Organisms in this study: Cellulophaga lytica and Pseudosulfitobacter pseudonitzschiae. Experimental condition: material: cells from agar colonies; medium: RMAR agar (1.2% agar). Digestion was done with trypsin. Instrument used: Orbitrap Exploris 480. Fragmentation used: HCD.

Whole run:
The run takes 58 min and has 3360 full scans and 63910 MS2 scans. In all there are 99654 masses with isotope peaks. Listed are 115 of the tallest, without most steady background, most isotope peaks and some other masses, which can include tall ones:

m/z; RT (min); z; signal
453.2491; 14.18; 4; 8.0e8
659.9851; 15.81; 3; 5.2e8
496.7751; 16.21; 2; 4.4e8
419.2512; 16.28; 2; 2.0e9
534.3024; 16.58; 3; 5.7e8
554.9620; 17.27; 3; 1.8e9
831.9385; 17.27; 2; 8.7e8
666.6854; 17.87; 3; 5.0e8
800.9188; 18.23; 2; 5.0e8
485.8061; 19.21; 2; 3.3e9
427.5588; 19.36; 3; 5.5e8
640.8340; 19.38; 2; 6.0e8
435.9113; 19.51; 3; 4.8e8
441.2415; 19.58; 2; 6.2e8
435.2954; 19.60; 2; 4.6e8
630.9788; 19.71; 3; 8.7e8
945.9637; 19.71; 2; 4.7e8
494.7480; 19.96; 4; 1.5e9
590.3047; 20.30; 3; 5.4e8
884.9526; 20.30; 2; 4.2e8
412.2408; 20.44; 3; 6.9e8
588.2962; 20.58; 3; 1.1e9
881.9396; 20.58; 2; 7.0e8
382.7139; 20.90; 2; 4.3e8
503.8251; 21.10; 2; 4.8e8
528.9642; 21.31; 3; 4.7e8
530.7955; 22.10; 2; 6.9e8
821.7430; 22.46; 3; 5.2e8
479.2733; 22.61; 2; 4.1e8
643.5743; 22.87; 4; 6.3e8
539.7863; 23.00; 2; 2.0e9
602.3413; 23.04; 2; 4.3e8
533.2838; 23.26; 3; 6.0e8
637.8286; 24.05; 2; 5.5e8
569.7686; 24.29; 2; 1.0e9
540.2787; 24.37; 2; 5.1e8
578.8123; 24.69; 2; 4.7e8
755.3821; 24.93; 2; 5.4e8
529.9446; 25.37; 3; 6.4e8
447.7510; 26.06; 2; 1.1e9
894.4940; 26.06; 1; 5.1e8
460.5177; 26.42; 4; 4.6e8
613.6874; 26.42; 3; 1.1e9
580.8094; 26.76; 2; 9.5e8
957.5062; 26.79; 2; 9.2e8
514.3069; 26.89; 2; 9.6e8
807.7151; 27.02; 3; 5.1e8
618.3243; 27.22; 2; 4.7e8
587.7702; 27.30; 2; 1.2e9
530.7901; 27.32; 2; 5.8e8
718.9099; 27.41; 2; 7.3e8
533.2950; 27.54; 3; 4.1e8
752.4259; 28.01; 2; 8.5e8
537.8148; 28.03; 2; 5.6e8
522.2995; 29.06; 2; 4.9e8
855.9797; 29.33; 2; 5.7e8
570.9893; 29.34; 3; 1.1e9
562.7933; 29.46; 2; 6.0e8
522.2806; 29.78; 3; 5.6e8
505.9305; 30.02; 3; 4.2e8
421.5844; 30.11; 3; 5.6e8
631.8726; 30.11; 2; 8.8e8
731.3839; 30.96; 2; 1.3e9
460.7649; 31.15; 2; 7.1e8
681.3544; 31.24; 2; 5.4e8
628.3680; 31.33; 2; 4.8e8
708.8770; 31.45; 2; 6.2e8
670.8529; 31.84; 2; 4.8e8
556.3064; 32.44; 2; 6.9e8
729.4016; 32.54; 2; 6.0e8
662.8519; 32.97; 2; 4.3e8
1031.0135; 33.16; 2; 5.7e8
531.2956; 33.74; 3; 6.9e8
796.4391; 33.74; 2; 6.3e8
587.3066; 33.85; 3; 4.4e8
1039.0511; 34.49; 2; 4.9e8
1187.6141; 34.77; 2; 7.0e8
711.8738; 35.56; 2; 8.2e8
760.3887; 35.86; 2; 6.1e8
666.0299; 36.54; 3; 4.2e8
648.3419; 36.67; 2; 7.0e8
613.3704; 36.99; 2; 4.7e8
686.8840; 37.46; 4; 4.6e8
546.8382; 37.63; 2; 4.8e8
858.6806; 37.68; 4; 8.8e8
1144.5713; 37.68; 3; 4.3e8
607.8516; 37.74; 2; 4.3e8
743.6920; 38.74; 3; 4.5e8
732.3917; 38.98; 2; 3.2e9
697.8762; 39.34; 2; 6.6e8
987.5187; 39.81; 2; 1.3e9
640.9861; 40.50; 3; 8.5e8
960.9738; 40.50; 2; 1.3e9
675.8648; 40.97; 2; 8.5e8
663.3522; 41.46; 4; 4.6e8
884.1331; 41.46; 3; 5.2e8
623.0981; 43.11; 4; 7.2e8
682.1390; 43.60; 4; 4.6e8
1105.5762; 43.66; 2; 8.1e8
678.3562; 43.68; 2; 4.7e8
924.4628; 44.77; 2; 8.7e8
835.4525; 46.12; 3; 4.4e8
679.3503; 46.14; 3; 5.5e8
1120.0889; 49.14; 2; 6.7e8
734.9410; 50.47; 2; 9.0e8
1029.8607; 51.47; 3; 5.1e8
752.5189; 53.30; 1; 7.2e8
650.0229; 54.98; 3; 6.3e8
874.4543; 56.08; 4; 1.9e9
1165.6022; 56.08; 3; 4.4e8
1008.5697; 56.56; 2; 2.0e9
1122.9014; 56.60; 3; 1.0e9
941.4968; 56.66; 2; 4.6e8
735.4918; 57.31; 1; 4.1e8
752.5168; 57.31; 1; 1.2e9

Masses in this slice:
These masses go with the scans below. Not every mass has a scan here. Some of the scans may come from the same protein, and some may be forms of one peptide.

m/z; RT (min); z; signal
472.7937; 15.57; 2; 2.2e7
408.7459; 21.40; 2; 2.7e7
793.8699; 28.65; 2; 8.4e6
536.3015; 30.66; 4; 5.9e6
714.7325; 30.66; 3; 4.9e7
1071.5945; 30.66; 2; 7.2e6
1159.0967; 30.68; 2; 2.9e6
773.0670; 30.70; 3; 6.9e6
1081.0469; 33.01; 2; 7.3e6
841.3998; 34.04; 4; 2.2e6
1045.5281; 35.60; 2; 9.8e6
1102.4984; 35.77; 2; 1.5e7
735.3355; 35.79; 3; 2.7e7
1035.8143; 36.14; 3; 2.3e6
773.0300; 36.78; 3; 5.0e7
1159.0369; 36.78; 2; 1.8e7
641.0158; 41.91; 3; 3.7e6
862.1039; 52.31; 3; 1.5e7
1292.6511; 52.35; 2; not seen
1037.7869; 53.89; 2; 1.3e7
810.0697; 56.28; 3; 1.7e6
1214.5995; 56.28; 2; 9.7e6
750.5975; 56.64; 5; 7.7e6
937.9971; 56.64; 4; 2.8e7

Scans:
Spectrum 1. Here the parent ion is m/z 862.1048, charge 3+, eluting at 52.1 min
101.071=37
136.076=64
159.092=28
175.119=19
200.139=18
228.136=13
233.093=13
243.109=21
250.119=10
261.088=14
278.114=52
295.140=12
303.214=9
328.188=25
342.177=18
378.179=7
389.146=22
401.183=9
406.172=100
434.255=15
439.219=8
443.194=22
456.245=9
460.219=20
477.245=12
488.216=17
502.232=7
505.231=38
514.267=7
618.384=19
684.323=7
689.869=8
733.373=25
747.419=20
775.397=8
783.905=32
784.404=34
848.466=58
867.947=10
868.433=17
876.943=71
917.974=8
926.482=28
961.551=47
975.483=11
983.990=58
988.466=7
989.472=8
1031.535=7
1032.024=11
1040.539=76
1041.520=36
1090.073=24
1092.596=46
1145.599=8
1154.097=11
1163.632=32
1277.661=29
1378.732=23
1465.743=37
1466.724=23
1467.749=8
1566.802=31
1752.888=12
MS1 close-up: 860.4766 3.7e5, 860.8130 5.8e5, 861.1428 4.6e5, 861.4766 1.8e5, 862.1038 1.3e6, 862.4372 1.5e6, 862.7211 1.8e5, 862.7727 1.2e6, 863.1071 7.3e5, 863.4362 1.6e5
Assigned peaks: Imm-Q (101.071); Imm-Y (136.076); Imm-W (159.092); y1+ (175.119); int QV-CO (200.139); int QV (228.136); int NQ (243.109); a2+ (250.119); b2-NH3+ (261.088); b2+ (278.114); y2+ (303.214); int VID (328.188); int NQV (342.177); a3+ (378.179); b3-NH3+ (389.146); int DVW (401.183); b3+ (406.172); y3+ (434.255); int QVID (456.245); b4-NH3+ (488.216); int DVWT (502.232); int IDVW (514.267); y5+ (618.384); y12++ (689.869); y13++ (733.373); y6+ (747.419); y14-NH3++ (775.397); y14++ (783.905); y14++ 13C (784.404); y7+ (848.466); y15-H2O++ (867.947); y15-NH3++ (868.433); y15++ (876.943); y16-NH3++ (917.974); y16++ (926.482); y8+ (961.551); y17-NH3++ (975.483); y17++ (983.990); y18-H2O++ (1031.535); y18-NH3++ (1032.024); y18++ (1040.539); y19++ (1090.073); y9+ (1092.596); y10-H2O+ (1145.599); y20++ (1154.097); y10+ (1163.632); y11+ (1277.661); y12+ (1378.732); y13+ (1465.743); y14+ (1566.802); y15+ (1752.888)
Proposed peptide: YNQVIDVWTSTNAMLTELAMKR
Est. probability: 99%
Source protein: DNA-directed RNA polymerase subunit beta' (rpoC, F0RA29)

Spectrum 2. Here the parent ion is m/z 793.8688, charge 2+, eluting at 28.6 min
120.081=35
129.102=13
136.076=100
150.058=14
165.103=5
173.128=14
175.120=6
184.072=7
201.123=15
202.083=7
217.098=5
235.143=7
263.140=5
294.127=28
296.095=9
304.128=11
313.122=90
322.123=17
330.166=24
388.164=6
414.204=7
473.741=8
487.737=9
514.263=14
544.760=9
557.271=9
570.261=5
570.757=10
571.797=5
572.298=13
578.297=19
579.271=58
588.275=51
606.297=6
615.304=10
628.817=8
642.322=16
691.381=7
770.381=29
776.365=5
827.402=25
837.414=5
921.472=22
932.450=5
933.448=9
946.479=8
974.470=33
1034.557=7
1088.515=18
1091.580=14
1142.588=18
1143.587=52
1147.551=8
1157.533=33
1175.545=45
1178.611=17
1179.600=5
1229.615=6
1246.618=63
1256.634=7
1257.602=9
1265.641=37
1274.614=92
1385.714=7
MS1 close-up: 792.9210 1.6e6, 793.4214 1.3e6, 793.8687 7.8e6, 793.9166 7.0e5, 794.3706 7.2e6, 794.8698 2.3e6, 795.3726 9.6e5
Assigned peaks: Imm-F (120.081); Imm-Y (136.076); y1+ (150.058); int NS-H2O (184.072); int NS (202.083); int VY-CO (235.143); int VY (263.140); y2+ (313.122); b7++ (414.204); b8++ (487.737); b4+ (514.263); b9++ (544.760); b10-H2O++ (579.271); b10++ (588.275); b5+ (642.322); b6+ (770.381); b7+ (827.402); a8+ (946.479); b8+ (974.470); b9+ (1088.515); a10+ (1147.551); b10-H2O+ (1157.533); b10+ (1175.545); a11+ (1246.618); b11+ (1274.614)
Proposed peptide: IREDQQGFNSVYM
Est. probability: 99%
Source protein: DNA-directed RNA polymerase subunit beta' (rpoC, F0RA29)

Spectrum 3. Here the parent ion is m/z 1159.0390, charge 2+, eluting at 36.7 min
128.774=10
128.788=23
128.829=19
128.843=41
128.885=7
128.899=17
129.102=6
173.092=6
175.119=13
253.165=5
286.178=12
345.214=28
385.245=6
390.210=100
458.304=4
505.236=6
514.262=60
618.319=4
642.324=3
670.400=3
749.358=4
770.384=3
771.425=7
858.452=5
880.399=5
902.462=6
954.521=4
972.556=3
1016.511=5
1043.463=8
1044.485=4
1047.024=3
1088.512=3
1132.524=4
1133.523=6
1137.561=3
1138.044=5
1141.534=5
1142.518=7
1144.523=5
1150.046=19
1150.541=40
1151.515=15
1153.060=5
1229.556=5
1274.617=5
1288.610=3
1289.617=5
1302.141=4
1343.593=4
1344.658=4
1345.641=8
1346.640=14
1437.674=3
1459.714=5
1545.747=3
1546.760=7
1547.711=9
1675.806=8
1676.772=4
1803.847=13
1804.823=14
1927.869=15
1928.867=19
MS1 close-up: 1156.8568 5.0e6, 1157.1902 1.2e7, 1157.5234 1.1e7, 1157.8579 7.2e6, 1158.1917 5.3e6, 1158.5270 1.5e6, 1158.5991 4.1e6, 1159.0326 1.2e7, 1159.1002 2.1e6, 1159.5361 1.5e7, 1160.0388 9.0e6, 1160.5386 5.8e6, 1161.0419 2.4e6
Against scan 2, this peptide measures about 730.34 Da heavier. The peaks in common include that scan's b4+, b5+, b6+, b9+ and b11+. Shifted by that mass: scan 2's y1+ to 880.399 (y8+ here), y2+ to 1043.463 (y9+ here).
Assigned peaks: y1+ (175.119); b2-NH3+ (253.165); y4+ (390.210); y5+ (505.236); b4+ (514.262); y6+ (618.319); b5+ (642.324); y7+ (749.358); b6+ (770.384); y8+ (880.399); y9+ (1043.463); b9+ (1088.512); y10+ (1142.518); precursor-H2O++ (1150.046); precursor-NH3++ (1150.541); y11+ (1229.556); b11+ (1274.617); y12+ (1343.593); b12+ (1437.674); y14+ (1547.711); y16+ (1803.847); b16+ (1927.869); b16+ 13C (1928.867)
Proposed peptide: IREDQQGFNSVYMMLDSGAR
Est. probability: 99%
Source protein: DNA-directed RNA polymerase subunit beta' (rpoC, F0RA29)

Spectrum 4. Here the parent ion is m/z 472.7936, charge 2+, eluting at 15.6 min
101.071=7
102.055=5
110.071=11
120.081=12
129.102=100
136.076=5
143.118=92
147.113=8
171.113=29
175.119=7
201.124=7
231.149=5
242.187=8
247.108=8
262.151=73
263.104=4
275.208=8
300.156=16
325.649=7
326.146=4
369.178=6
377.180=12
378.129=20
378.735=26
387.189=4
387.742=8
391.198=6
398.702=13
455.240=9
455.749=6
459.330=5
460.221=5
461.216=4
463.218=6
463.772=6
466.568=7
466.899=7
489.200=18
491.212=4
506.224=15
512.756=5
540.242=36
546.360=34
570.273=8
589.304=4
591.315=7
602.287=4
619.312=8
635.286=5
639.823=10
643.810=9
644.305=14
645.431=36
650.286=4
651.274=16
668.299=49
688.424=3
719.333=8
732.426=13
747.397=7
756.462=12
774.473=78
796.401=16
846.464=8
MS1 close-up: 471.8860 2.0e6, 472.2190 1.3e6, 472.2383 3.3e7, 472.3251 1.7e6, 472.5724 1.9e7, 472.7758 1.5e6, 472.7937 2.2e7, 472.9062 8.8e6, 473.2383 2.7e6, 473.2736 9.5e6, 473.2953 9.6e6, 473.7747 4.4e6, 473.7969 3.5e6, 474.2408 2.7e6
Assigned peaks: Imm-E (102.055); y1-H2O+ (129.102); a2+ (143.118); y1+ (147.113); b2+ (171.113); y2+ (275.208); b3+ (300.156); y7-H2O++ (378.735); int EVSA (387.189); y7++ (387.742); y4+ (459.330); y5+ (546.360); y6+ (645.431); y7-H2O+ (756.462); y7+ (774.473)
Proposed peptide: GIEVSALKK
Est. probability: 90%
Source protein: DNA-directed RNA polymerase subunit beta' (rpoC, F0RA29)
Probable co-eluting peptide: KFDDIKQYDSR, charge 3, m/z 472.24; its peaks: y1+ (175.119); y2+ (262.151); y3+ (377.180); b3+ (391.198); b4+ (506.224); y4+ (540.242); b5+ (619.312); y5+ (668.299); y6+ (796.401)

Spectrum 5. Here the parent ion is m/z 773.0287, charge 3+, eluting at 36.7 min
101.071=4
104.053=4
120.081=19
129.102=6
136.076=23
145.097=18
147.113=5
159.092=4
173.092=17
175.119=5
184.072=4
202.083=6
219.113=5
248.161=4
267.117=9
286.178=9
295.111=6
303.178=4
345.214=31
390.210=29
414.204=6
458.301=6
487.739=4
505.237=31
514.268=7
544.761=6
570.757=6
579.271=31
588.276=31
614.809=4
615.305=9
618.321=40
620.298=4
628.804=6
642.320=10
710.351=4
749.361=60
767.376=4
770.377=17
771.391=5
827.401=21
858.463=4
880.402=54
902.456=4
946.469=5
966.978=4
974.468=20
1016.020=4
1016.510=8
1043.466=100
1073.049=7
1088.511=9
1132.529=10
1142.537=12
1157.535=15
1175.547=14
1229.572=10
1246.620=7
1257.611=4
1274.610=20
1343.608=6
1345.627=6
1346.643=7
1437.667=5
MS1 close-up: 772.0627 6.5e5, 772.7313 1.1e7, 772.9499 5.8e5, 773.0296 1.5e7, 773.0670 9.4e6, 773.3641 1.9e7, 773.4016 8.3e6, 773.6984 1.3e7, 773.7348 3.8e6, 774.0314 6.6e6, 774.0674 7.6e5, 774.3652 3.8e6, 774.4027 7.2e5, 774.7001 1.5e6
The same neutral mass as scan 3, in a different charge state and at about the same time. Recurring here: scan 3's y5+, y6+, y7+, y8+, y9+, y10+, y11+ and y12+.
Assigned peaks: Imm-Q (101.071); Imm-M (104.053); Imm-F (120.081); Imm-Y (136.076); y1+ (175.119); int NS-H2O (184.072); int NS (202.083); int YM-CO (267.117); int YM (295.111); y3+ (303.178); y4+ (390.210); b7++ (414.204); b8++ (487.739); y5+ (505.237); b4+ (514.268); b9++ (544.761); b10-H2O++ (579.271); b10++ (588.276); y6+ (618.321); b11-H2O++ (628.804); b5+ (642.320); y7+ (749.361); b6+ (770.377); b7+ (827.401); y8+ (880.402); a8+ (946.469); b8+ (974.468); y9+ (1043.466); b9+ (1088.511); y10+ (1142.537); b10-H2O+ (1157.535); b10+ (1175.547); y11+ (1229.572); a11+ (1246.620); b11+ (1274.610); y12+ (1343.608); b12+ (1437.667)
Proposed peptide: IREDQQGFNSVYMMLDSGAR
Est. probability: 99%
Source protein: DNA-directed RNA polymerase subunit beta' (rpoC, F0RA29)

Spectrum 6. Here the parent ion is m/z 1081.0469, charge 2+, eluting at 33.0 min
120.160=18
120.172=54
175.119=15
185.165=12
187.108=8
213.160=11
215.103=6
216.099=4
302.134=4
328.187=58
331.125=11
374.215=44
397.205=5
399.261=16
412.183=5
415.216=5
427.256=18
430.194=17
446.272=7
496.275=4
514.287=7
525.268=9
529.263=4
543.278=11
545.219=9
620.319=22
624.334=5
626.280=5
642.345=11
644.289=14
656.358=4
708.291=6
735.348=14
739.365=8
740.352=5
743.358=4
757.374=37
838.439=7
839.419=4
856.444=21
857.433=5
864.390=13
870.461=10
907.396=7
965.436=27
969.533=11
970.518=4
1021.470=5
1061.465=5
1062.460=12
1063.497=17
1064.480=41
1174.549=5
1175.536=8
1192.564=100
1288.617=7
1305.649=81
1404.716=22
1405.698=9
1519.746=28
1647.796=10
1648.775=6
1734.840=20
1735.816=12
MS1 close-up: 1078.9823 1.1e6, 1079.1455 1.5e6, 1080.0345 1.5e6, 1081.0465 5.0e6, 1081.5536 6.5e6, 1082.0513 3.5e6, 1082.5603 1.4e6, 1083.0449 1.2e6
Assigned peaks: y1+ (175.119); a2+ (185.165); int VS (187.108); b2+ (213.160); int VD (215.103); int SQ (216.099); int DVS (302.134); b3+ (328.187); int SQD (331.125); a4+ (399.261); b4+ (427.256); int DVSQ (430.194); y4+ (446.272); b5-H2O+ (496.275); b5+ (514.287); y5+ (620.319); b6-H2O+ (624.334); b6+ (642.345); y6+ (735.348); b7-H2O+ (739.365); b7-NH3+ (740.352); b7+ (757.374); b8-H2O+ (838.439); b8-NH3+ (839.419); b8+ (856.444); y7+ (864.390); y8+ (965.436); b9+ (969.533); y9-H2O+ (1061.465); y9-NH3+ (1062.460); y10-H2O+ (1174.549); y10-NH3+ (1175.536); y10+ (1192.564); y11-NH3+ (1288.617); y11+ (1305.649); y12+ (1404.716); y13+ (1519.746); y14+ (1647.796); y15+ (1734.840)
Proposed peptide: LVDVSQDVIINTEDC[+71.0371]GTLR
Est. probability: 90%
Source protein: DNA-directed RNA polymerase subunit beta' (rpoC, F0RA29)

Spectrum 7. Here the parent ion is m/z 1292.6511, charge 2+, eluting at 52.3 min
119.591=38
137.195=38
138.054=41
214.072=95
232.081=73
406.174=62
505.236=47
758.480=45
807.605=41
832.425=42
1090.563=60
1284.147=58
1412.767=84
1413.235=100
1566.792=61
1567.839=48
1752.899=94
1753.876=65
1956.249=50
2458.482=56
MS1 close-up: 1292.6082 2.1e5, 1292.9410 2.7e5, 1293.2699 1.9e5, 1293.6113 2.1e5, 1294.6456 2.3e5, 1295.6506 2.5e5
Same neutral mass as scan 1, in a different charge state and at about the same time. Recurring here: scan 1's b3+, y14+ and y15+.
Assigned peaks: b3+ (406.174); b4+ (505.236); b7+ (832.425); precursor-NH3++ (1284.147); y14+ (1566.792); y15+ (1752.899)
Proposed peptide: YNQVIDVWTSTNAMLTELAMKR
Est. probability: 60%
Alternative assignments: something else, 40%
Source protein: DNA-directed RNA polymerase subunit beta' (rpoC, F0RA29), if the peptide is right

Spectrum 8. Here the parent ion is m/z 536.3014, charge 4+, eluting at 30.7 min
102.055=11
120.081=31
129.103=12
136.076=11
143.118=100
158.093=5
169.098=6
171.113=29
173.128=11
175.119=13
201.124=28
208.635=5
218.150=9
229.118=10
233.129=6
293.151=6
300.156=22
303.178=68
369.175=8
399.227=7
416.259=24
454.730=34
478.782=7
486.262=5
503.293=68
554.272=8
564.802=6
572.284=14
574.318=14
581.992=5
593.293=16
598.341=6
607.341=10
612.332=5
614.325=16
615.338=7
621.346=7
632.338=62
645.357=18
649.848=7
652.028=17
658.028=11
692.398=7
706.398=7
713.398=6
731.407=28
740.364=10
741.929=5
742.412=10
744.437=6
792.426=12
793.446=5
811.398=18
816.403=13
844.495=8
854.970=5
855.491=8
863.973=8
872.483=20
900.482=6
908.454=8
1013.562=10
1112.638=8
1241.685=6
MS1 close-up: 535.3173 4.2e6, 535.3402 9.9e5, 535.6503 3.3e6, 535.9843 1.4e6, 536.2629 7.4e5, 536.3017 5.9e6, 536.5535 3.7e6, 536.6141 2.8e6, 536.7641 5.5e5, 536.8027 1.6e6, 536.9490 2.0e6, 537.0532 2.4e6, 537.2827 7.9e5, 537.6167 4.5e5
Assigned peaks: Imm-E (102.055); a2+ (143.118); y1-NH3+ (158.093); b2+ (171.113); int SL-CO (173.128); y1+ (175.119); int SL (201.124); y4++ (208.635); int EV (229.118); b3+ (300.156); y3+ (303.178); b4+ (399.227); y4+ (416.259); b5+ (486.262); y5+ (503.293); y16+++ (581.992); y6-H2O+ (614.325); y6+ (632.338); b12++ (649.848); y18+++ (658.028); b13++ (706.398); y7-H2O+ (713.398); y7+ (731.407); y14++ (793.446); y8+ (844.495); b16-H2O++ (854.970); b16++ (863.973); y16++ (872.483)
Proposed peptide: GIEVSALKKNEEIVESLGAR
Est. probability: 99%
Source protein: DNA-directed RNA polymerase subunit beta' (rpoC, F0RA29)

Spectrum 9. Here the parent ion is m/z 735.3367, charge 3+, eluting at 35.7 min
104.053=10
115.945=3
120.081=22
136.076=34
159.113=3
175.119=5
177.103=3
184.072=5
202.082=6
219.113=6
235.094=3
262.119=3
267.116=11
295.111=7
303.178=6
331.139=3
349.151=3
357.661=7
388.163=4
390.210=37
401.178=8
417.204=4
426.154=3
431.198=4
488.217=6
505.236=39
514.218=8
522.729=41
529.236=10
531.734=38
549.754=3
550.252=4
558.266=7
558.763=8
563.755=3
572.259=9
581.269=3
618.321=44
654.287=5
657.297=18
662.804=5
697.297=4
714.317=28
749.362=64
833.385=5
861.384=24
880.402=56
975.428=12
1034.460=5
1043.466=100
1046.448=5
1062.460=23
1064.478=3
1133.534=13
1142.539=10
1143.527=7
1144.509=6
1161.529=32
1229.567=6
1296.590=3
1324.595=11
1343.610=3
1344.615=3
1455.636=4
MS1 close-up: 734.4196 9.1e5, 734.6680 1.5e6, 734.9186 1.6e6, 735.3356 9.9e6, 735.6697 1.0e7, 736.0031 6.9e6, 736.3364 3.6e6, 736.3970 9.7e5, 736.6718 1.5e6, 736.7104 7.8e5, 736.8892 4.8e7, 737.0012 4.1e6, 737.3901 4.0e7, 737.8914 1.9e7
Compared with scan 3, this peptide measures about 113.08 Da lighter. Recurring here: scan 3's y5+, y6+, y7+, y8+, y9+, y10+, y11+ and y12+. Shifted by that mass: scan 3's b4+ to 401.178 (b3+ here), b5+ to 529.236 (b4+ here), b6+ to 657.297 (b5+ here), b9+ to 975.428 (b8+ here), b11+ to 1161.529 (b10+ here).
Assigned peaks: Imm-M (104.053); Imm-F (120.081); Imm-Y (136.076); y1+ (175.119); int NS-H2O (184.072); int NS (202.082); int FN (262.119); int YM-CO (267.116); int YM (295.111); y3+ (303.178); b6-NH3++ (349.151); b6++ (357.661); y4+ (390.210); b3+ (401.178); int YMM (426.154); b7++ (431.198); b8++ (488.217); y5+ (505.236); b9-H2O++ (522.729); b4+ (529.236); b9++ (531.734); b10-H2O++ (572.259); b10++ (581.269); y6+ (618.321); b11-NH3++ (654.287); b5+ (657.297); b11++ (662.804); b6-NH3+ (697.297); b6+ (714.317); y7+ (749.362); a7+ (833.385); b7+ (861.384); y8+ (880.402); b8+ (975.428); a9+ (1034.460); y9+ (1043.466); b9+ (1062.460); a10+ (1133.534); y10+ (1142.539); b10-H2O+ (1143.527); b10-NH3+ (1144.509); b10+ (1161.529); y11+ (1229.567); a11+ (1296.590); b11+ (1324.595); y12+ (1343.610); y12+ 13C (1344.615); b12+ (1455.636)
Proposed peptide: REDQQGFNSVYMMLDSGAR
Est. probability: 99%
Source protein: DNA-directed RNA polymerase subunit beta' (rpoC, F0RA29)

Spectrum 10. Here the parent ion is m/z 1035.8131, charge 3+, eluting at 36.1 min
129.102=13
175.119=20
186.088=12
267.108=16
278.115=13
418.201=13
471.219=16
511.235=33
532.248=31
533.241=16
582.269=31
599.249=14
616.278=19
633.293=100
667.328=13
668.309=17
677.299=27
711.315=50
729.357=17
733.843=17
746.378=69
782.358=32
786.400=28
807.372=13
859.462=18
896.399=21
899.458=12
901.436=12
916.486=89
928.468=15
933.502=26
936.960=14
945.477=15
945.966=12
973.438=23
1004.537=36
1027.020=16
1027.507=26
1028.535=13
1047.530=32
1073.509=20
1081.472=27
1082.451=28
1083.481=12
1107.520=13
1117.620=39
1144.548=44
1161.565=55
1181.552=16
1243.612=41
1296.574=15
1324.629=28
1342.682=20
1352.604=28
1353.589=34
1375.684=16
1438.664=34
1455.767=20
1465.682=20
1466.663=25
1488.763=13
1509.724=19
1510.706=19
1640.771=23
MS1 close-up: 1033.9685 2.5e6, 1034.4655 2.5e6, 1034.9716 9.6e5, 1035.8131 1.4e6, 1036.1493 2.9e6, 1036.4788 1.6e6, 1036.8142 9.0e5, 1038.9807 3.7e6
Assigned peaks: y1+ (175.119); int AN (186.088); b2+ (267.108); int NY (278.115); y3+ (418.201); b4+ (511.235); y4+ (532.248); b5+ (582.269); y5-NH3+ (616.278); y5+ (633.293); b6+ (711.315); y6-NH3+ (729.357); y6+ (746.378); b7+ (782.358); y7+ (859.462); b8+ (896.399); y8-NH3+ (899.458); y8+ (916.486); y9+ (1047.530); b10+ (1081.472); y10-NH3+ (1144.548); y10+ (1161.565); y11+ (1324.629); b13+ (1352.604); y12+ (1438.664); b14+ (1465.682); y13+ (1509.724); y14+ (1640.771)
Proposed peptide: HEMIAEANGQVDGIMANYNMGLITNNER
Est. probability: 99%
Source protein: DNA-directed RNA polymerase subunit beta' (rpoC, F0RA29)
Probable co-eluting peptide: LDNQIQIAHNVEIGENTVIAAQTGIAGSTK, charge 3, m/z 1035.88; its peaks: b4+ (471.219); y10+ (933.502); y11+ (1004.537); y12+ (1117.620)

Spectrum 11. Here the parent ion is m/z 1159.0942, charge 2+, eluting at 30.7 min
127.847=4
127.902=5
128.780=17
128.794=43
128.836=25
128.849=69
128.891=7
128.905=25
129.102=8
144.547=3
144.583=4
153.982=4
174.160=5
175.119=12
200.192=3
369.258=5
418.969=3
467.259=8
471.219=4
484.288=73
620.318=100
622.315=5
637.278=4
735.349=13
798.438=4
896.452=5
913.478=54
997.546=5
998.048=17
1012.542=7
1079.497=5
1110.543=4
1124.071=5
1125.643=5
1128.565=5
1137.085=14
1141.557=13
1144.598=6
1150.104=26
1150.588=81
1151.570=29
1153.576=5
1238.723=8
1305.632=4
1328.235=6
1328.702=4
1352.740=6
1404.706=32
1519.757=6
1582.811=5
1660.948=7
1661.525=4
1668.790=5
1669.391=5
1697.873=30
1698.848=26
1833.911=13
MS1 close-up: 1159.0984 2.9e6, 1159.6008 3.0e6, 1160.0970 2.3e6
Against scan 6, the neutral mass is about 156.09 Da heavier. Recurring here: that scan's y1+, y5+, y6+, y11+, y12+ and y13+. Moved by the same mass: scan 6's b2+ to 369.258 (b3+ here), b3+ to 484.288 (b4+ here), b6+ to 798.438 (b7+ here), b7+ to 913.478 (b8+ here), b8+ to 1012.542 (b9+ here).
Assigned peaks: y1+ (175.119); b3+ (369.258); b4-NH3+ (467.259); b4+ (484.288); y5+ (620.318); y6+ (735.349); b7+ (798.438); b8-NH3+ (896.452); b8+ (913.478); b9+ (1012.542); y9+ (1079.497); b10+ (1125.643); precursor-H2O++ (1150.104); precursor-NH3++ (1150.588); b11+ (1238.723); y11+ (1305.632); b12+ (1352.740); y12+ (1404.706); y13+ (1519.757); b15+ (1697.873); y16+ (1833.911)
Proposed peptide: RLVDVSQDVIINTEDC[+71.0371]GTLR
Est. probability: 90%
Source protein: DNA-directed RNA polymerase subunit beta' (rpoC, F0RA29)

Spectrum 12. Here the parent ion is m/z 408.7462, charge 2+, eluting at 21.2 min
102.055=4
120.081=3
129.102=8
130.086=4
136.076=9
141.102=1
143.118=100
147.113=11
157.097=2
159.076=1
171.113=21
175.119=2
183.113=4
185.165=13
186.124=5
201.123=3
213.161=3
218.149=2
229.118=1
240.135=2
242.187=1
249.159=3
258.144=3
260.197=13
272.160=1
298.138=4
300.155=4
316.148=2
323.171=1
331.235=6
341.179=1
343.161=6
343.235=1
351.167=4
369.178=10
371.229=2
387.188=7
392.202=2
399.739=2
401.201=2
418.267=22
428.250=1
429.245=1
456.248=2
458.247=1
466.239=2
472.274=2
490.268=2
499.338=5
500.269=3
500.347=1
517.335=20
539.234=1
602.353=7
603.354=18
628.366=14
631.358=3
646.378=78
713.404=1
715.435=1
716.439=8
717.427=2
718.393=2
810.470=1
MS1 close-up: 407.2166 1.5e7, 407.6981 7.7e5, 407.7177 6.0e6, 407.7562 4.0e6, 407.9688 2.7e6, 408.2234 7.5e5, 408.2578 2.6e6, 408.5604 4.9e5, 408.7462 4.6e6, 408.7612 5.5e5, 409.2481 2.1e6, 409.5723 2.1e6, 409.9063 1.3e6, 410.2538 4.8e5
Against scan 4, this peptide measures about 128.09 Da lighter. Recurring here: that scan's b2+, b3+ and y1+. Moved by the same mass: scan 4's y4+ to 331.235 (y3+ here), y5+ to 418.267 (y4+ here), y6+ to 517.335 (y5+ here), y7+ to 646.378 (y6+ here).
Assigned peaks: Imm-E (102.055); y1-H2O+ (129.102); y1-NH3+ (130.086); a2+ (143.118); y1+ (147.113); int SA (159.076); b2+ (171.113); y4-NH3++ (201.123); int EV (229.118); int VSA-H2O (240.135); y2-H2O+ (242.187); int VSA (258.144); y2+ (260.197); a3+ (272.160); int EVS-H2O (298.138); b3+ (300.155); int EVS (316.148); y3+ (331.235); y7-H2O++ (371.229); int EVSA (387.188); precursor-H2O++ (399.739); y4+ (418.267); y5+ (517.335); y6-H2O+ (628.366); y6+ (646.378)
Proposed peptide: GIEVSALK
Est. probability: 99%
Source protein: DNA-directed RNA polymerase subunit beta' (rpoC, F0RA29)

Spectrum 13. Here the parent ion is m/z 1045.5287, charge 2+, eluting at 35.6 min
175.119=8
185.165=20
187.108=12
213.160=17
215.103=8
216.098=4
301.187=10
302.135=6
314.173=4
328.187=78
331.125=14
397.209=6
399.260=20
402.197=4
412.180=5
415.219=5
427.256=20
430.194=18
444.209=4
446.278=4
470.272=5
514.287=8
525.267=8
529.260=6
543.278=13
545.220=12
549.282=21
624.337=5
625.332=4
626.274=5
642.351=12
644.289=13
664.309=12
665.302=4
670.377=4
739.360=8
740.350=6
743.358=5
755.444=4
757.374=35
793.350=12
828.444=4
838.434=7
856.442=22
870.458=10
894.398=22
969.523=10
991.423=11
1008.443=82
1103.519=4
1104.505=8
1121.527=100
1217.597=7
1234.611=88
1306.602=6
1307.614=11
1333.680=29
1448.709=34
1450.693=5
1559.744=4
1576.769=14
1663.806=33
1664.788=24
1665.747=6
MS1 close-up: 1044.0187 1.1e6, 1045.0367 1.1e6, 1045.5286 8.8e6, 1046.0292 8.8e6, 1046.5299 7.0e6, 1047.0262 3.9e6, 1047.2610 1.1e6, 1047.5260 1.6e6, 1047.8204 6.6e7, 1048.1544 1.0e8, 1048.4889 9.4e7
Relative to scan 6, this peptide measures about 71.04 Da lighter. The peaks in common include that scan's b3+, b4+, b5+, b6+, b7+, b8+, b9+ and y1+. Moved by the same mass: scan 6's y5+ to 549.282, y6+ to 664.309, y7+ to 793.350, y8+ to 894.398, y10+ to 1121.527.
Assigned peaks: y1+ (175.119); a2+ (185.165); int VS (187.108); b2+ (213.160); int VD (215.103); int SQ (216.098); int DVS (302.135); int VDV (314.173); b3+ (328.187); int SQD (331.125); a4+ (399.260); b4+ (427.256); int DVSQ (430.194); b5+ (514.287); y5+ (549.282); b6-H2O+ (624.337); b6+ (642.351); y6+ (664.309); b7-H2O+ (739.360); b7-NH3+ (740.350); b7+ (757.374); y7+ (793.350); a8+ (828.444); b8-H2O+ (838.434); b8+ (856.442); y8+ (894.398); b9+ (969.523); y9-NH3+ (991.423); y9+ (1008.443); y10-H2O+ (1103.519); y10-NH3+ (1104.505); y10+ (1121.527); y11+ (1234.611); y12+ (1333.680); y13+ (1448.709); y14-NH3+ (1559.744); y14+ (1576.769); y15+ (1663.806)
Proposed peptide: LVDVSQDVIINTEDCGTLR
Est. probability: 90%
Source protein: DNA-directed RNA polymerase subunit beta' (rpoC, F0RA29)

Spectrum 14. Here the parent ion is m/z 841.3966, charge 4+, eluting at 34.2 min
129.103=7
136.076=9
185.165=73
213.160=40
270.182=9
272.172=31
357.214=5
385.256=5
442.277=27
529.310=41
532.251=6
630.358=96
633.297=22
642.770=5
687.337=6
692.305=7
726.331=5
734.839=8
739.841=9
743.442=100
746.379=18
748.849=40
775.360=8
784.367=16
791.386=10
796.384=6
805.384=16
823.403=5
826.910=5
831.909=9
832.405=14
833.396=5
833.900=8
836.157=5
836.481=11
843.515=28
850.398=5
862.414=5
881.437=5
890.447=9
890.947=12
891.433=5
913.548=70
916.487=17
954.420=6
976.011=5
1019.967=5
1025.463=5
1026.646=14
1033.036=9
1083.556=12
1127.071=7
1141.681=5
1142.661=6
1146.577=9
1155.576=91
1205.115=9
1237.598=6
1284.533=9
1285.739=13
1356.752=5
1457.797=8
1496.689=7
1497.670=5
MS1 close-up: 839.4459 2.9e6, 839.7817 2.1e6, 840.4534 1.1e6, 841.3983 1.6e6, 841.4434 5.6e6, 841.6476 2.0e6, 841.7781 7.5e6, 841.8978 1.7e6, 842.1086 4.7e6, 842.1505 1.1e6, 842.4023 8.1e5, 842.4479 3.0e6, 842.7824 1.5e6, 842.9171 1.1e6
Against scan 10, the neutral mass is about 257.14 Da heavier. Recurring here: scan 10's y4+, y5+, y6+ and y8+.
Assigned peaks: Imm-Y (136.076); y4+ (532.251); y5+ (633.297); y6+ (746.379); y8+ (916.487); b19++ (1019.967)
Proposed peptide: EKHEMIAEANGQVDGIMANYNMGLITNNER
Est. probability: 60%
Alternative assignments: something else, 40%
Source protein: DNA-directed RNA polymerase subunit beta' (rpoC, F0RA29), if the peptide is right
Probable co-eluting peptide: IVGSTNDYSKTAGSDIAVITSGIPR, charge 3, m/z 841.44; its peaks: b2+ (213.160); b3+ (270.182); y2+ (272.172); b4+ (357.214); y3+ (385.256); y4+ (442.277); y5+ (529.310); y6+ (630.358); b7+ (687.337); y7+ (743.442); b8+ (850.398); y9+ (913.548); y14+ (1356.752); y15+ (1457.797); b15+ (1496.689)

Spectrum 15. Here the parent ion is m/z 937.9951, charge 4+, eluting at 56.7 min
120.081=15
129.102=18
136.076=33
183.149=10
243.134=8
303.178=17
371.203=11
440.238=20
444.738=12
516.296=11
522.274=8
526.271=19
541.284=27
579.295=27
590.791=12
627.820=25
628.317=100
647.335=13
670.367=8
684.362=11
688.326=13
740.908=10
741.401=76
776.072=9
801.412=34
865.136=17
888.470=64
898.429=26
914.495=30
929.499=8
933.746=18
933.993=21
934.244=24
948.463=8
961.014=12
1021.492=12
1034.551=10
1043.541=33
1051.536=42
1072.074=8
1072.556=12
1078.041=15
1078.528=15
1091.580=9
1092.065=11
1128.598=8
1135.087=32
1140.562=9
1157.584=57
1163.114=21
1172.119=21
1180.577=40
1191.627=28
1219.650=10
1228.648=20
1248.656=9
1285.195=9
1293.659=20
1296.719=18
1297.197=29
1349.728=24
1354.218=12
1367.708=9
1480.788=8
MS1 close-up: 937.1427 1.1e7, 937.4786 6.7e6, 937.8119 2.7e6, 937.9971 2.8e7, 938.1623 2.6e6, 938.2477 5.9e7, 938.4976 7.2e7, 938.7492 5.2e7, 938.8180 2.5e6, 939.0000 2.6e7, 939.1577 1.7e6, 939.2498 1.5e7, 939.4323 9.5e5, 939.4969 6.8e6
Assigned peaks: Imm-F (120.081); Imm-Y (136.076); int EI (243.134); y3+ (303.178); y7++ (371.203); y4+ (440.238); y8++ (444.738); b11++ (522.274); y9++ (526.271); y5+ (541.284); b12++ (579.295); y10++ (590.791); b13++ (627.820); y6+ (628.317); y11++ (647.335); b14++ (684.362); b8+ (688.326); b15++ (740.908); y7+ (741.401); b9+ (801.412); y8+ (888.470); b10+ (914.495); precursor-NH3++++ (933.746); precursor-NH3++++ 13C (933.993); precursor-NH3++++ 13C2 (934.244); y17++ (961.014); y18++ (1034.551); b11+ (1043.541); y9+ (1051.536); y19++ (1091.580); b22++ (1128.598); y20++ (1135.087); b12-NH3+ (1140.562); b12+ (1157.584); b23-H2O++ (1163.114); b23++ (1172.119); y10+ (1180.577); y21++ (1191.627); b24-H2O++ (1219.650); b24++ (1228.648); b25++ (1285.195); y11+ (1293.659); b26++ (1349.728); b14+ (1367.708); b15+ (1480.788)
Proposed peptide: KSTAGGGEIIENPILSNFKEGLSILEYFISTHGAR
Est. probability: 99%
Source protein: DNA-directed RNA polymerase subunit beta' (rpoC, F0RA29)

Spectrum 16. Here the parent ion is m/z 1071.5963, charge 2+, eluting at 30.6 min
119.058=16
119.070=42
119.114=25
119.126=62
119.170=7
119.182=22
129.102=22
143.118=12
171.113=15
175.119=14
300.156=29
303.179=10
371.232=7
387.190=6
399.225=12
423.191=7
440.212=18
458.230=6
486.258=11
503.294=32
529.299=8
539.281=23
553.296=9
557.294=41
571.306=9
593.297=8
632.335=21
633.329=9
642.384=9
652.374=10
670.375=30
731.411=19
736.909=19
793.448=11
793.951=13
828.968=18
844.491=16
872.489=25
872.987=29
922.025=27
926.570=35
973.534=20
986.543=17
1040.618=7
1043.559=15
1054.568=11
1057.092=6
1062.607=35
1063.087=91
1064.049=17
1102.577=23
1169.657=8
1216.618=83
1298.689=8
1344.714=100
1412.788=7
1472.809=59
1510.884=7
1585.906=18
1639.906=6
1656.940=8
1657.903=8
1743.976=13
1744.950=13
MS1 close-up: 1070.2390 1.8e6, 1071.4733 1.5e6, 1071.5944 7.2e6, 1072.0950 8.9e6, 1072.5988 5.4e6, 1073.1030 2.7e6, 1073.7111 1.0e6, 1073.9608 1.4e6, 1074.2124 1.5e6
Same neutral mass as scan 8, at another charge and at about the same time. Shared peaks include that scan's y1+, y3+, y5+, y6+, y7+, y8+, y14++ and y16++.
Assigned peaks: a2+ (143.118); b2+ (171.113); y1+ (175.119); b3+ (300.156); y3+ (303.179); a4+ (371.232); int EVSA (387.190); b4+ (399.225); b5+ (486.258); y5+ (503.294); a6+ (529.299); b6-H2O+ (539.281); b6+ (557.294); y6+ (632.335); a7+ (642.384); b7-H2O+ (652.374); b7+ (670.375); y7+ (731.411); y13++ (736.909); y14++ (793.448); y14++ 13C (793.951); y15++ (828.968); y8+ (844.491); y16++ (872.489); y16++ 13C (872.987); y17++ (922.025); b9+ (926.570); y9+ (973.534); y18++ (986.543); b10+ (1040.618); precursor-NH3++ (1063.087); y10+ (1102.577); b11+ (1169.657); y11+ (1216.618); b12+ (1298.689); y12+ (1344.714); y13+ (1472.809); y14+ (1585.906); b15+ (1639.906); y15+ (1656.940); y16+ (1743.976)
Proposed peptide: GIEVSALKKNEEIVESLGAR
Est. probability: 99%
Source protein: DNA-directed RNA polymerase subunit beta' (rpoC, F0RA29)

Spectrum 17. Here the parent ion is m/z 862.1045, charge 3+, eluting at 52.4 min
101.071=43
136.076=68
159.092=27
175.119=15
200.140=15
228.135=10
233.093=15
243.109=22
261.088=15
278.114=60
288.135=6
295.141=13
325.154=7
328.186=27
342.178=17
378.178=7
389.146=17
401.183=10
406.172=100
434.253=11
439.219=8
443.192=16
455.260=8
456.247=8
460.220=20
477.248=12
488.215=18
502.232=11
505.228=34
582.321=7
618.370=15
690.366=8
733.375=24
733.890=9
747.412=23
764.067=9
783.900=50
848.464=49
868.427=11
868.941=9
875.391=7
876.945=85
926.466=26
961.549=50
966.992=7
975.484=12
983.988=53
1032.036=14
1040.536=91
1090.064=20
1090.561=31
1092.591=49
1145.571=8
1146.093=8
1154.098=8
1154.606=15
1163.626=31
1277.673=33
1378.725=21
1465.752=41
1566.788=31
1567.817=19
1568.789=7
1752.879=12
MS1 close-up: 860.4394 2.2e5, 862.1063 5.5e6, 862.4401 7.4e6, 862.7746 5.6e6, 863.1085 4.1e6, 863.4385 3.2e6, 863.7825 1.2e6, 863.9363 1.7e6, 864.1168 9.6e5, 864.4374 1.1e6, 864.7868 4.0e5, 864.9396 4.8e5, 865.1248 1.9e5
The same precursor as scan 1 and at about the same time. Shared peaks include that scan's y14++, y15+, y15++, y16++, y17++, y18++, y19++ and y20++.
Assigned peaks: Imm-Q (101.071); Imm-Y (136.076); Imm-W (159.092); y1+ (175.119); int QV-CO (200.140); int QV (228.135); int NQ (243.109); b2-NH3+ (261.088); b2+ (278.114); int WT (288.135); int VID (328.186); int NQV (342.178); a3+ (378.178); b3-NH3+ (389.146); int DVW (401.183); b3+ (406.172); y3+ (434.253); int NQVI (455.260); int QVID (456.247); b4-NH3+ (488.215); int DVWT (502.232); y10++ (582.321); y5+ (618.370); y13++ (733.375); y6+ (747.412); y14++ (783.900); y7+ (848.464); y15-NH3++ (868.427); y15++ (876.945); y16++ (926.466); y8+ (961.549); y17-NH3++ (975.484); y17++ (983.988); y18-NH3++ (1032.036); y18++ (1040.536); y19++ (1090.064); y19++ 13C (1090.561); y9+ (1092.591); y20-NH3++ (1145.571); y20++ (1154.098); y20++ 13C (1154.606); y10+ (1163.626); y11+ (1277.673); y12+ (1378.725); y13+ (1465.752); y14+ (1566.788); y15+ (1752.879)
Proposed peptide: YNQVIDVWTSTNAMLTELAMKR
Est. probability: 99%
Source protein: DNA-directed RNA polymerase subunit beta' (rpoC, F0RA29)

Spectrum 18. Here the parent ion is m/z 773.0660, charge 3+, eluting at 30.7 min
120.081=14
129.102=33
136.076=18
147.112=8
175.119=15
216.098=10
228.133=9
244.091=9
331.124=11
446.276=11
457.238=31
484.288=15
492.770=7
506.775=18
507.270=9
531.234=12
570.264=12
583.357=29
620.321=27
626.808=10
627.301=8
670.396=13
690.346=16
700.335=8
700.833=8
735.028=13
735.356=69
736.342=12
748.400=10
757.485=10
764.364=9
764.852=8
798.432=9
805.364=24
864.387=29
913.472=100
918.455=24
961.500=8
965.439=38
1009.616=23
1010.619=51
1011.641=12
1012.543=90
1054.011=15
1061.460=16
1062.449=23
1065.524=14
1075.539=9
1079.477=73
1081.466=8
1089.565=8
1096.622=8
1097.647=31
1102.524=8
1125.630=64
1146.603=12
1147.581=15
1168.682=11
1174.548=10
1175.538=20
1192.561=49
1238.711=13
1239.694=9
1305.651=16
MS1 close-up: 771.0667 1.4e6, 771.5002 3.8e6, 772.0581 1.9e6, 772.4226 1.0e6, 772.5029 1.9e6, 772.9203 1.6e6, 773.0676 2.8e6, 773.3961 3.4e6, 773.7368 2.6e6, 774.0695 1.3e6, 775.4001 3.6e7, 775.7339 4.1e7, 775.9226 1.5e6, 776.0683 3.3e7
The same neutral mass as scan 11, in a different charge state and at about the same time. The peaks in common include that scan's b9+, b10+, b11+, y1+, y5+, y6+, y9+ and y11+.
Assigned peaks: y1+ (175.119); int SQ (216.098); int IN (228.133); int QD (244.091); int SQD (331.124); y4+ (446.276); b8++ (457.238); b4+ (484.288); b9++ (506.775); y9-H2O++ (531.234); b5+ (583.357); y5+ (620.321); b6+ (670.396); y6+ (735.356); y7+ (864.387); b8+ (913.472); y8+ (965.439); b9+ (1012.543); y9-H2O+ (1061.460); y9-NH3+ (1062.449); y9+ (1079.477); b10+ (1125.630); y10-H2O+ (1174.548); y10-NH3+ (1175.538); y10+ (1192.561); b11+ (1238.711); y11+ (1305.651)
Proposed peptide: RLVDVSQDVIINTEDC[+71.0371]GTLR
Est. probability: 90%
Source protein: DNA-directed RNA polymerase subunit beta' (rpoC, F0RA29)

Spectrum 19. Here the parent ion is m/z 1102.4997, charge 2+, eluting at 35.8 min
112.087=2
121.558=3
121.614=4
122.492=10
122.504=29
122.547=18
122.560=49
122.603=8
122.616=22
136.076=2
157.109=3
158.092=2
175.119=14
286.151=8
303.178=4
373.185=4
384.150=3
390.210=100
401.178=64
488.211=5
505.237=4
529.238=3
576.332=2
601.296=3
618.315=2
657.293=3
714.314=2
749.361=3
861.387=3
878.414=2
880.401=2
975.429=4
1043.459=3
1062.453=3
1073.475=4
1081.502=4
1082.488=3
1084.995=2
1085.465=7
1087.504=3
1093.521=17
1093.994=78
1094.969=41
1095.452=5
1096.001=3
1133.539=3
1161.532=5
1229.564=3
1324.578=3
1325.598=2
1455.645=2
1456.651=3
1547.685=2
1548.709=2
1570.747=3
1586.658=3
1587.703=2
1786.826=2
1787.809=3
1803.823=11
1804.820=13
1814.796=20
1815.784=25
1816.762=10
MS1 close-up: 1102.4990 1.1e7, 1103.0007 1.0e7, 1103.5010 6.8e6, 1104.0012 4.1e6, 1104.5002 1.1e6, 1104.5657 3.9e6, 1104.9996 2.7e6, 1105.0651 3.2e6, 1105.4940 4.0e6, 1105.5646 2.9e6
Same neutral mass as scan 9, at another charge and at about the same time. The peaks in common include that scan's y3+, y4+, y5+, y6+, y7+, y8+, y9+ and y11+.
Assigned peaks: Imm-R-NH3 (112.087); Imm-Y (136.076); y1-H2O+ (157.109); y1-NH3+ (158.092); y1+ (175.119); b2+ (286.151); y3+ (303.178); a3+ (373.185); b3-NH3+ (384.150); y4+ (390.210); b3+ (401.178); y5-NH3+ (488.211); y5+ (505.237); b4+ (529.238); y6-NH3+ (601.296); y6+ (618.315); b5+ (657.293); b6+ (714.314); y7+ (749.361); b7+ (861.387); y8+ (880.401); b8+ (975.429); y9+ (1043.459); b9+ (1062.453); precursor-NH3++ (1093.994); a10+ (1133.539); b10+ (1161.532); y11+ (1229.564); b11+ (1324.578); y12-H2O+ (1325.598); b12+ (1455.645); b12+ 13C (1456.651); y14+ (1547.685); b13+ (1586.658); y16+ (1803.823); y16+ 13C (1804.820); b15+ (1814.796); b15+ 13C (1815.784)
Proposed peptide: REDQQGFNSVYMMLDSGAR
Est. probability: 99%
Source protein: DNA-directed RNA polymerase subunit beta' (rpoC, F0RA29)

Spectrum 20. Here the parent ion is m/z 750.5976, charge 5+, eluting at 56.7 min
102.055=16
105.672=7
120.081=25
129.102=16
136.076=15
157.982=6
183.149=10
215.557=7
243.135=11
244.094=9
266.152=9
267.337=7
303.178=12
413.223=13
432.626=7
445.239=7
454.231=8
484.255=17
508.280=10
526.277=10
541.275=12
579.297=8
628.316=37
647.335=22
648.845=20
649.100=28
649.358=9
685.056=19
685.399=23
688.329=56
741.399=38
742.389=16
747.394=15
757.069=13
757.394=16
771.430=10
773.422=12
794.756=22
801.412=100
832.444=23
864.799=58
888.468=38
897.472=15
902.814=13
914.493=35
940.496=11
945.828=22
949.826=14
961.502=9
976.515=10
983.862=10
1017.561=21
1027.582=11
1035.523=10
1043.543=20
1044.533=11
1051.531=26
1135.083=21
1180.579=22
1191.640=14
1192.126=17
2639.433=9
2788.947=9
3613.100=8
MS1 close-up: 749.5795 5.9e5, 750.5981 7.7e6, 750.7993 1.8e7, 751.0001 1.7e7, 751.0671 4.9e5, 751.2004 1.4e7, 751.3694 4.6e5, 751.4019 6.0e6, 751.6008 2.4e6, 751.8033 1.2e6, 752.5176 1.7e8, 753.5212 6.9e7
Same neutral mass as scan 15, in a different charge state and at about the same time. The peaks in common include scan 15's y7+, y8+, y9+, y9++, y10+, y11++, y20++ and y21++.
Assigned peaks: Imm-E (102.055); Imm-F (120.081); Imm-Y (136.076); int EI (243.135); int EN (244.094); y3+ (303.178); b5+ (445.239); int IENP (454.231); b6-H2O+ (484.255); y9++ (526.277); b12++ (579.297); y6+ (628.316); y11++ (647.335); b8+ (688.329); y7+ (741.399); y13++ (747.394); y20+++ (757.069); y21+++ (794.756); b9+ (801.412); y15++ (832.444); y23+++ (864.799); y8+ (888.468); b10-NH3+ (897.472); y24+++ (902.814); b10+ (914.493); y25+++ (945.828); b11+ (1043.543); y9+ (1051.531); y20++ (1135.083); y10+ (1180.579); y21++ (1191.640)
Proposed peptide: KSTAGGGEIIENPILSNFKEGLSILEYFISTHGAR
Est. probability: 99%
Source protein: DNA-directed RNA polymerase subunit beta' (rpoC, F0RA29)

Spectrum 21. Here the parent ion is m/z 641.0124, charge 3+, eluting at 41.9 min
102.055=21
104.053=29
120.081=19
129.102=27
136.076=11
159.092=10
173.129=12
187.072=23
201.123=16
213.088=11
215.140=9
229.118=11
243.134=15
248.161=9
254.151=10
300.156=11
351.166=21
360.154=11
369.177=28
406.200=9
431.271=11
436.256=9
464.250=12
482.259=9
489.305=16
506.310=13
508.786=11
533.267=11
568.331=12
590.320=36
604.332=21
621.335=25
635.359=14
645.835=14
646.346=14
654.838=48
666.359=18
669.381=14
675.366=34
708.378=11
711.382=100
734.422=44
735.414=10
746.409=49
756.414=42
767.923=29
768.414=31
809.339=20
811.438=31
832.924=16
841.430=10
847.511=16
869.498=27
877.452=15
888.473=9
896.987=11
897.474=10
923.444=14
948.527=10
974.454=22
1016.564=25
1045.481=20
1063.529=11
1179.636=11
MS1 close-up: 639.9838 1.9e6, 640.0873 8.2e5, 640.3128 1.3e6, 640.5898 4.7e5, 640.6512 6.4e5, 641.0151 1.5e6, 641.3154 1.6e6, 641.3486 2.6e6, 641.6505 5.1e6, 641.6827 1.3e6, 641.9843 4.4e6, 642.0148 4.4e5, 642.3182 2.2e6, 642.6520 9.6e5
Assigned peaks: a1+ (102.055); Imm-F (120.081); y1-H2O+ (129.102); Imm-Y (136.076); int LS-CO (173.129); b2+ (187.072); int LS (201.123); int LE-CO (215.140); int LE (243.134); b3+ (300.156); b4-H2O+ (369.177); int LEY (406.200); y4+ (431.271); b5-H2O+ (482.259); y9++ (508.786); y5+ (568.331); y10++ (590.320); y11-H2O++ (645.835); y11++ (654.838); y6+ (669.381); y12++ (711.382); y7+ (756.414); y13++ (767.923); y14++ (811.438); y8+ (869.498); y9+ (1016.564); y10+ (1179.636)
Proposed peptide: EGLSILEYFISTHGARK
Est. probability: 99%
Source protein: DNA-directed RNA polymerase subunit beta' (rpoC, F0RA29)

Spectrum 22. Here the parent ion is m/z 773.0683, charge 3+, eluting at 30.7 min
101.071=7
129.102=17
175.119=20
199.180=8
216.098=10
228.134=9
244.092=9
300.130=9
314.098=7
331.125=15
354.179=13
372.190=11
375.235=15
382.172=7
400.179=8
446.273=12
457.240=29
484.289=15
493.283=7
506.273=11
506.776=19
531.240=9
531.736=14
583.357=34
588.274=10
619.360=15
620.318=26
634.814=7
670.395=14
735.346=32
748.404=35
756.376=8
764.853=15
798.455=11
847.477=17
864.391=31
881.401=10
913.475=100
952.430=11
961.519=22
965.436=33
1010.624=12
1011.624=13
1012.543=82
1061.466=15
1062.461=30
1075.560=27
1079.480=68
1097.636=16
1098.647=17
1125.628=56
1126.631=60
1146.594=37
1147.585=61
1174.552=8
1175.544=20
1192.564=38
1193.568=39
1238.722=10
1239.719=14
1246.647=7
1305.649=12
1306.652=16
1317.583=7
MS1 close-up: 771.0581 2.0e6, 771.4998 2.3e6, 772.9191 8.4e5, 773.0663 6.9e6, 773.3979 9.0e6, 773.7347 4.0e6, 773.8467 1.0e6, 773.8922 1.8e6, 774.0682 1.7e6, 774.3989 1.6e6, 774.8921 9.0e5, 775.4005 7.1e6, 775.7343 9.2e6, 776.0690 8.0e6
Same precursor as scan 18 and at about the same time. Shared peaks include that scan's y4+, y5+, y6+, y7+, y8+, y9+, y10+ and y11+.
Assigned peaks: Imm-Q (101.071); y1+ (175.119); int SQ (216.098); int IN (228.134); int QD (244.092); int SQD (331.125); y4+ (446.273); b8++ (457.240); b4+ (484.289); b9++ (506.776); y9-H2O++ (531.240); y9-NH3++ (531.736); b5+ (583.357); y10-NH3++ (588.274); y5+ (620.318); b6+ (670.395); y6+ (735.346); b7+ (798.455); y7+ (864.391); b8+ (913.475); y8+ (965.436); b9+ (1012.543); y9-H2O+ (1061.466); y9-NH3+ (1062.461); y9+ (1079.480); a10+ (1097.636); a10+ 13C (1098.647); b10+ (1125.628); b10+ 13C (1126.631); y10-H2O+ (1174.552); y10-NH3+ (1175.544); y10+ (1192.564); y10+ 13C (1193.568); b11+ (1238.722); b11+ 13C (1239.719); y11+ (1305.649); y11+ 13C (1306.652)
Proposed peptide: RLVDVSQDVIINTEDC[+71.0371]GTLR
Est. probability: 90%
Source protein: DNA-directed RNA polymerase subunit beta' (rpoC, F0RA29)

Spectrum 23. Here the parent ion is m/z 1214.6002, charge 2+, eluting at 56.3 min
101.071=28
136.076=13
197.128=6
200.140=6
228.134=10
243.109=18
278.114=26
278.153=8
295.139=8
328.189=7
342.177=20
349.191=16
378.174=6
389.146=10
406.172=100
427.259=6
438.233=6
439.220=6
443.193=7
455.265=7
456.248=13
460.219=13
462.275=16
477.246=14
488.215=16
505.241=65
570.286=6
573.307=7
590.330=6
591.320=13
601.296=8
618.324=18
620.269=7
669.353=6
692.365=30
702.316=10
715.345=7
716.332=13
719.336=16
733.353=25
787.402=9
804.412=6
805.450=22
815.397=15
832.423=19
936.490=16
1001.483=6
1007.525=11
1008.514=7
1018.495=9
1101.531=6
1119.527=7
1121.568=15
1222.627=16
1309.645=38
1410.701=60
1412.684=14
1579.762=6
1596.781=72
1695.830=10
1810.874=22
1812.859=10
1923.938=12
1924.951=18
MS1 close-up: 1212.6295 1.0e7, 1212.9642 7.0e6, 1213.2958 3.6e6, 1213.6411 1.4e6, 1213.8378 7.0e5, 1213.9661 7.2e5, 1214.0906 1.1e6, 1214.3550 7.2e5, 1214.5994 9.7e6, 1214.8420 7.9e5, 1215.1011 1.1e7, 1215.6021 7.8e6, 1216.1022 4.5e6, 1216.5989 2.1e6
Relative to scan 17, the neutral mass is about 156.11 Da lighter. Recurring here: that scan's b2+ and b3+. Shifted by that mass: scan 17's y3+ to 278.153 (y2+ here), y5+ to 462.275 (y4+ here), y6+ to 591.320 (y5+ here), y7+ to 692.365 (y6+ here), y8+ to 805.450 (y7+ here).
Assigned peaks: Imm-Q (101.071); Imm-Y (136.076); int QV-CO (200.140); int QV (228.134); int NQ (243.109); b2+ (278.114); y2+ (278.153); int VID (328.189); int NQV (342.177); y3+ (349.191); a3+ (378.174); b3-NH3+ (389.146); b3+ (406.172); int VIDV (427.259); int QVID (456.248); y4+ (462.275); a4+ (477.246); b4-NH3+ (488.215); b4+ (505.241); y5-H2O+ (573.307); a5+ (590.330); y5+ (591.320); b5-NH3+ (601.296); b5+ (618.324); y6+ (692.365); b6-H2O+ (715.345); b6-NH3+ (716.332); b6+ (733.353); y7+ (805.450); b7-NH3+ (815.397); b7+ (832.423); y8+ (936.490); b8-NH3+ (1001.483); y9+ (1007.525); b8+ (1018.495); b9-H2O+ (1101.531); y10+ (1121.568); y11+ (1222.627); y12+ (1309.645); y13+ (1410.701); y14-NH3+ (1579.762); y14+ (1596.781); y15+ (1695.830); y16+ (1810.874); y17+ (1923.938); y17+ 13C (1924.951)
Proposed peptide: YNQVIDVWTSTNAMLTELAMK
Est. probability: 99%
Source protein: DNA-directed RNA polymerase subunit beta' (rpoC, F0RA29)

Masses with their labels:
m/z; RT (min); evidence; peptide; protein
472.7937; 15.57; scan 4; GIEVSALKK; rpoC
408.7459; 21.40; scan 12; GIEVSALK; rpoC
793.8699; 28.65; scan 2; IREDQQGFNSVYM; rpoC
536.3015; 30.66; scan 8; GIEVSALKKNEEIVESLGAR; rpoC
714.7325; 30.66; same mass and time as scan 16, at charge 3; GIEVSALKKNEEIVESLGAR; rpoC
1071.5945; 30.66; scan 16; GIEVSALKKNEEIVESLGAR; rpoC
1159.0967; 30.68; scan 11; RLVDVSQDVIINTEDC[+71.0371]GTLR; rpoC
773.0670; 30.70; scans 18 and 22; RLVDVSQDVIINTEDC[+71.0371]GTLR; rpoC
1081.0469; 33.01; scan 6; LVDVSQDVIINTEDC[+71.0371]GTLR; rpoC
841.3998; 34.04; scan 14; EKHEMIAEANGQVDGIMANYNMGLITNNER (uncertain); rpoC, if the peptide is right
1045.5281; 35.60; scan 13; LVDVSQDVIINTEDCGTLR; rpoC
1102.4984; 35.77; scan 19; REDQQGFNSVYMMLDSGAR; rpoC
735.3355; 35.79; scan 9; REDQQGFNSVYMMLDSGAR; rpoC
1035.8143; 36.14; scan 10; HEMIAEANGQVDGIMANYNMGLITNNER; rpoC
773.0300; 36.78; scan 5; IREDQQGFNSVYMMLDSGAR; rpoC
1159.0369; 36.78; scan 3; IREDQQGFNSVYMMLDSGAR; rpoC
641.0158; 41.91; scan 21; EGLSILEYFISTHGARK; rpoC
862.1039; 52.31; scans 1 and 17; YNQVIDVWTSTNAMLTELAMKR; rpoC
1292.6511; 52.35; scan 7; YNQVIDVWTSTNAMLTELAMKR (uncertain); rpoC, if the peptide is right
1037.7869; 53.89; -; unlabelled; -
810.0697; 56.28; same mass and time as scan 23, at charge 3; YNQVIDVWTSTNAMLTELAMK; rpoC
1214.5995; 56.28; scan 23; YNQVIDVWTSTNAMLTELAMK; rpoC
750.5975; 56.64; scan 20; KSTAGGGEIIENPILSNFKEGLSILEYFISTHGAR; rpoC
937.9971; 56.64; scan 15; KSTAGGGEIIENPILSNFKEGLSILEYFISTHGAR; rpoC

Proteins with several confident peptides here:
- Scans 1, 2, 3, 4, 5, 6, 8, 9, 10, 11, 12, 13, 15, 16, 17, 18, 19, 20, 21, 22 and 23: 13 peptides of DNA-directed RNA polymerase subunit beta' (rpoC, F0RA29). These scans cover residues 667-736, 757-792 and 810-849 of its 1432 residues. Scans 7 and 14 may belong here too.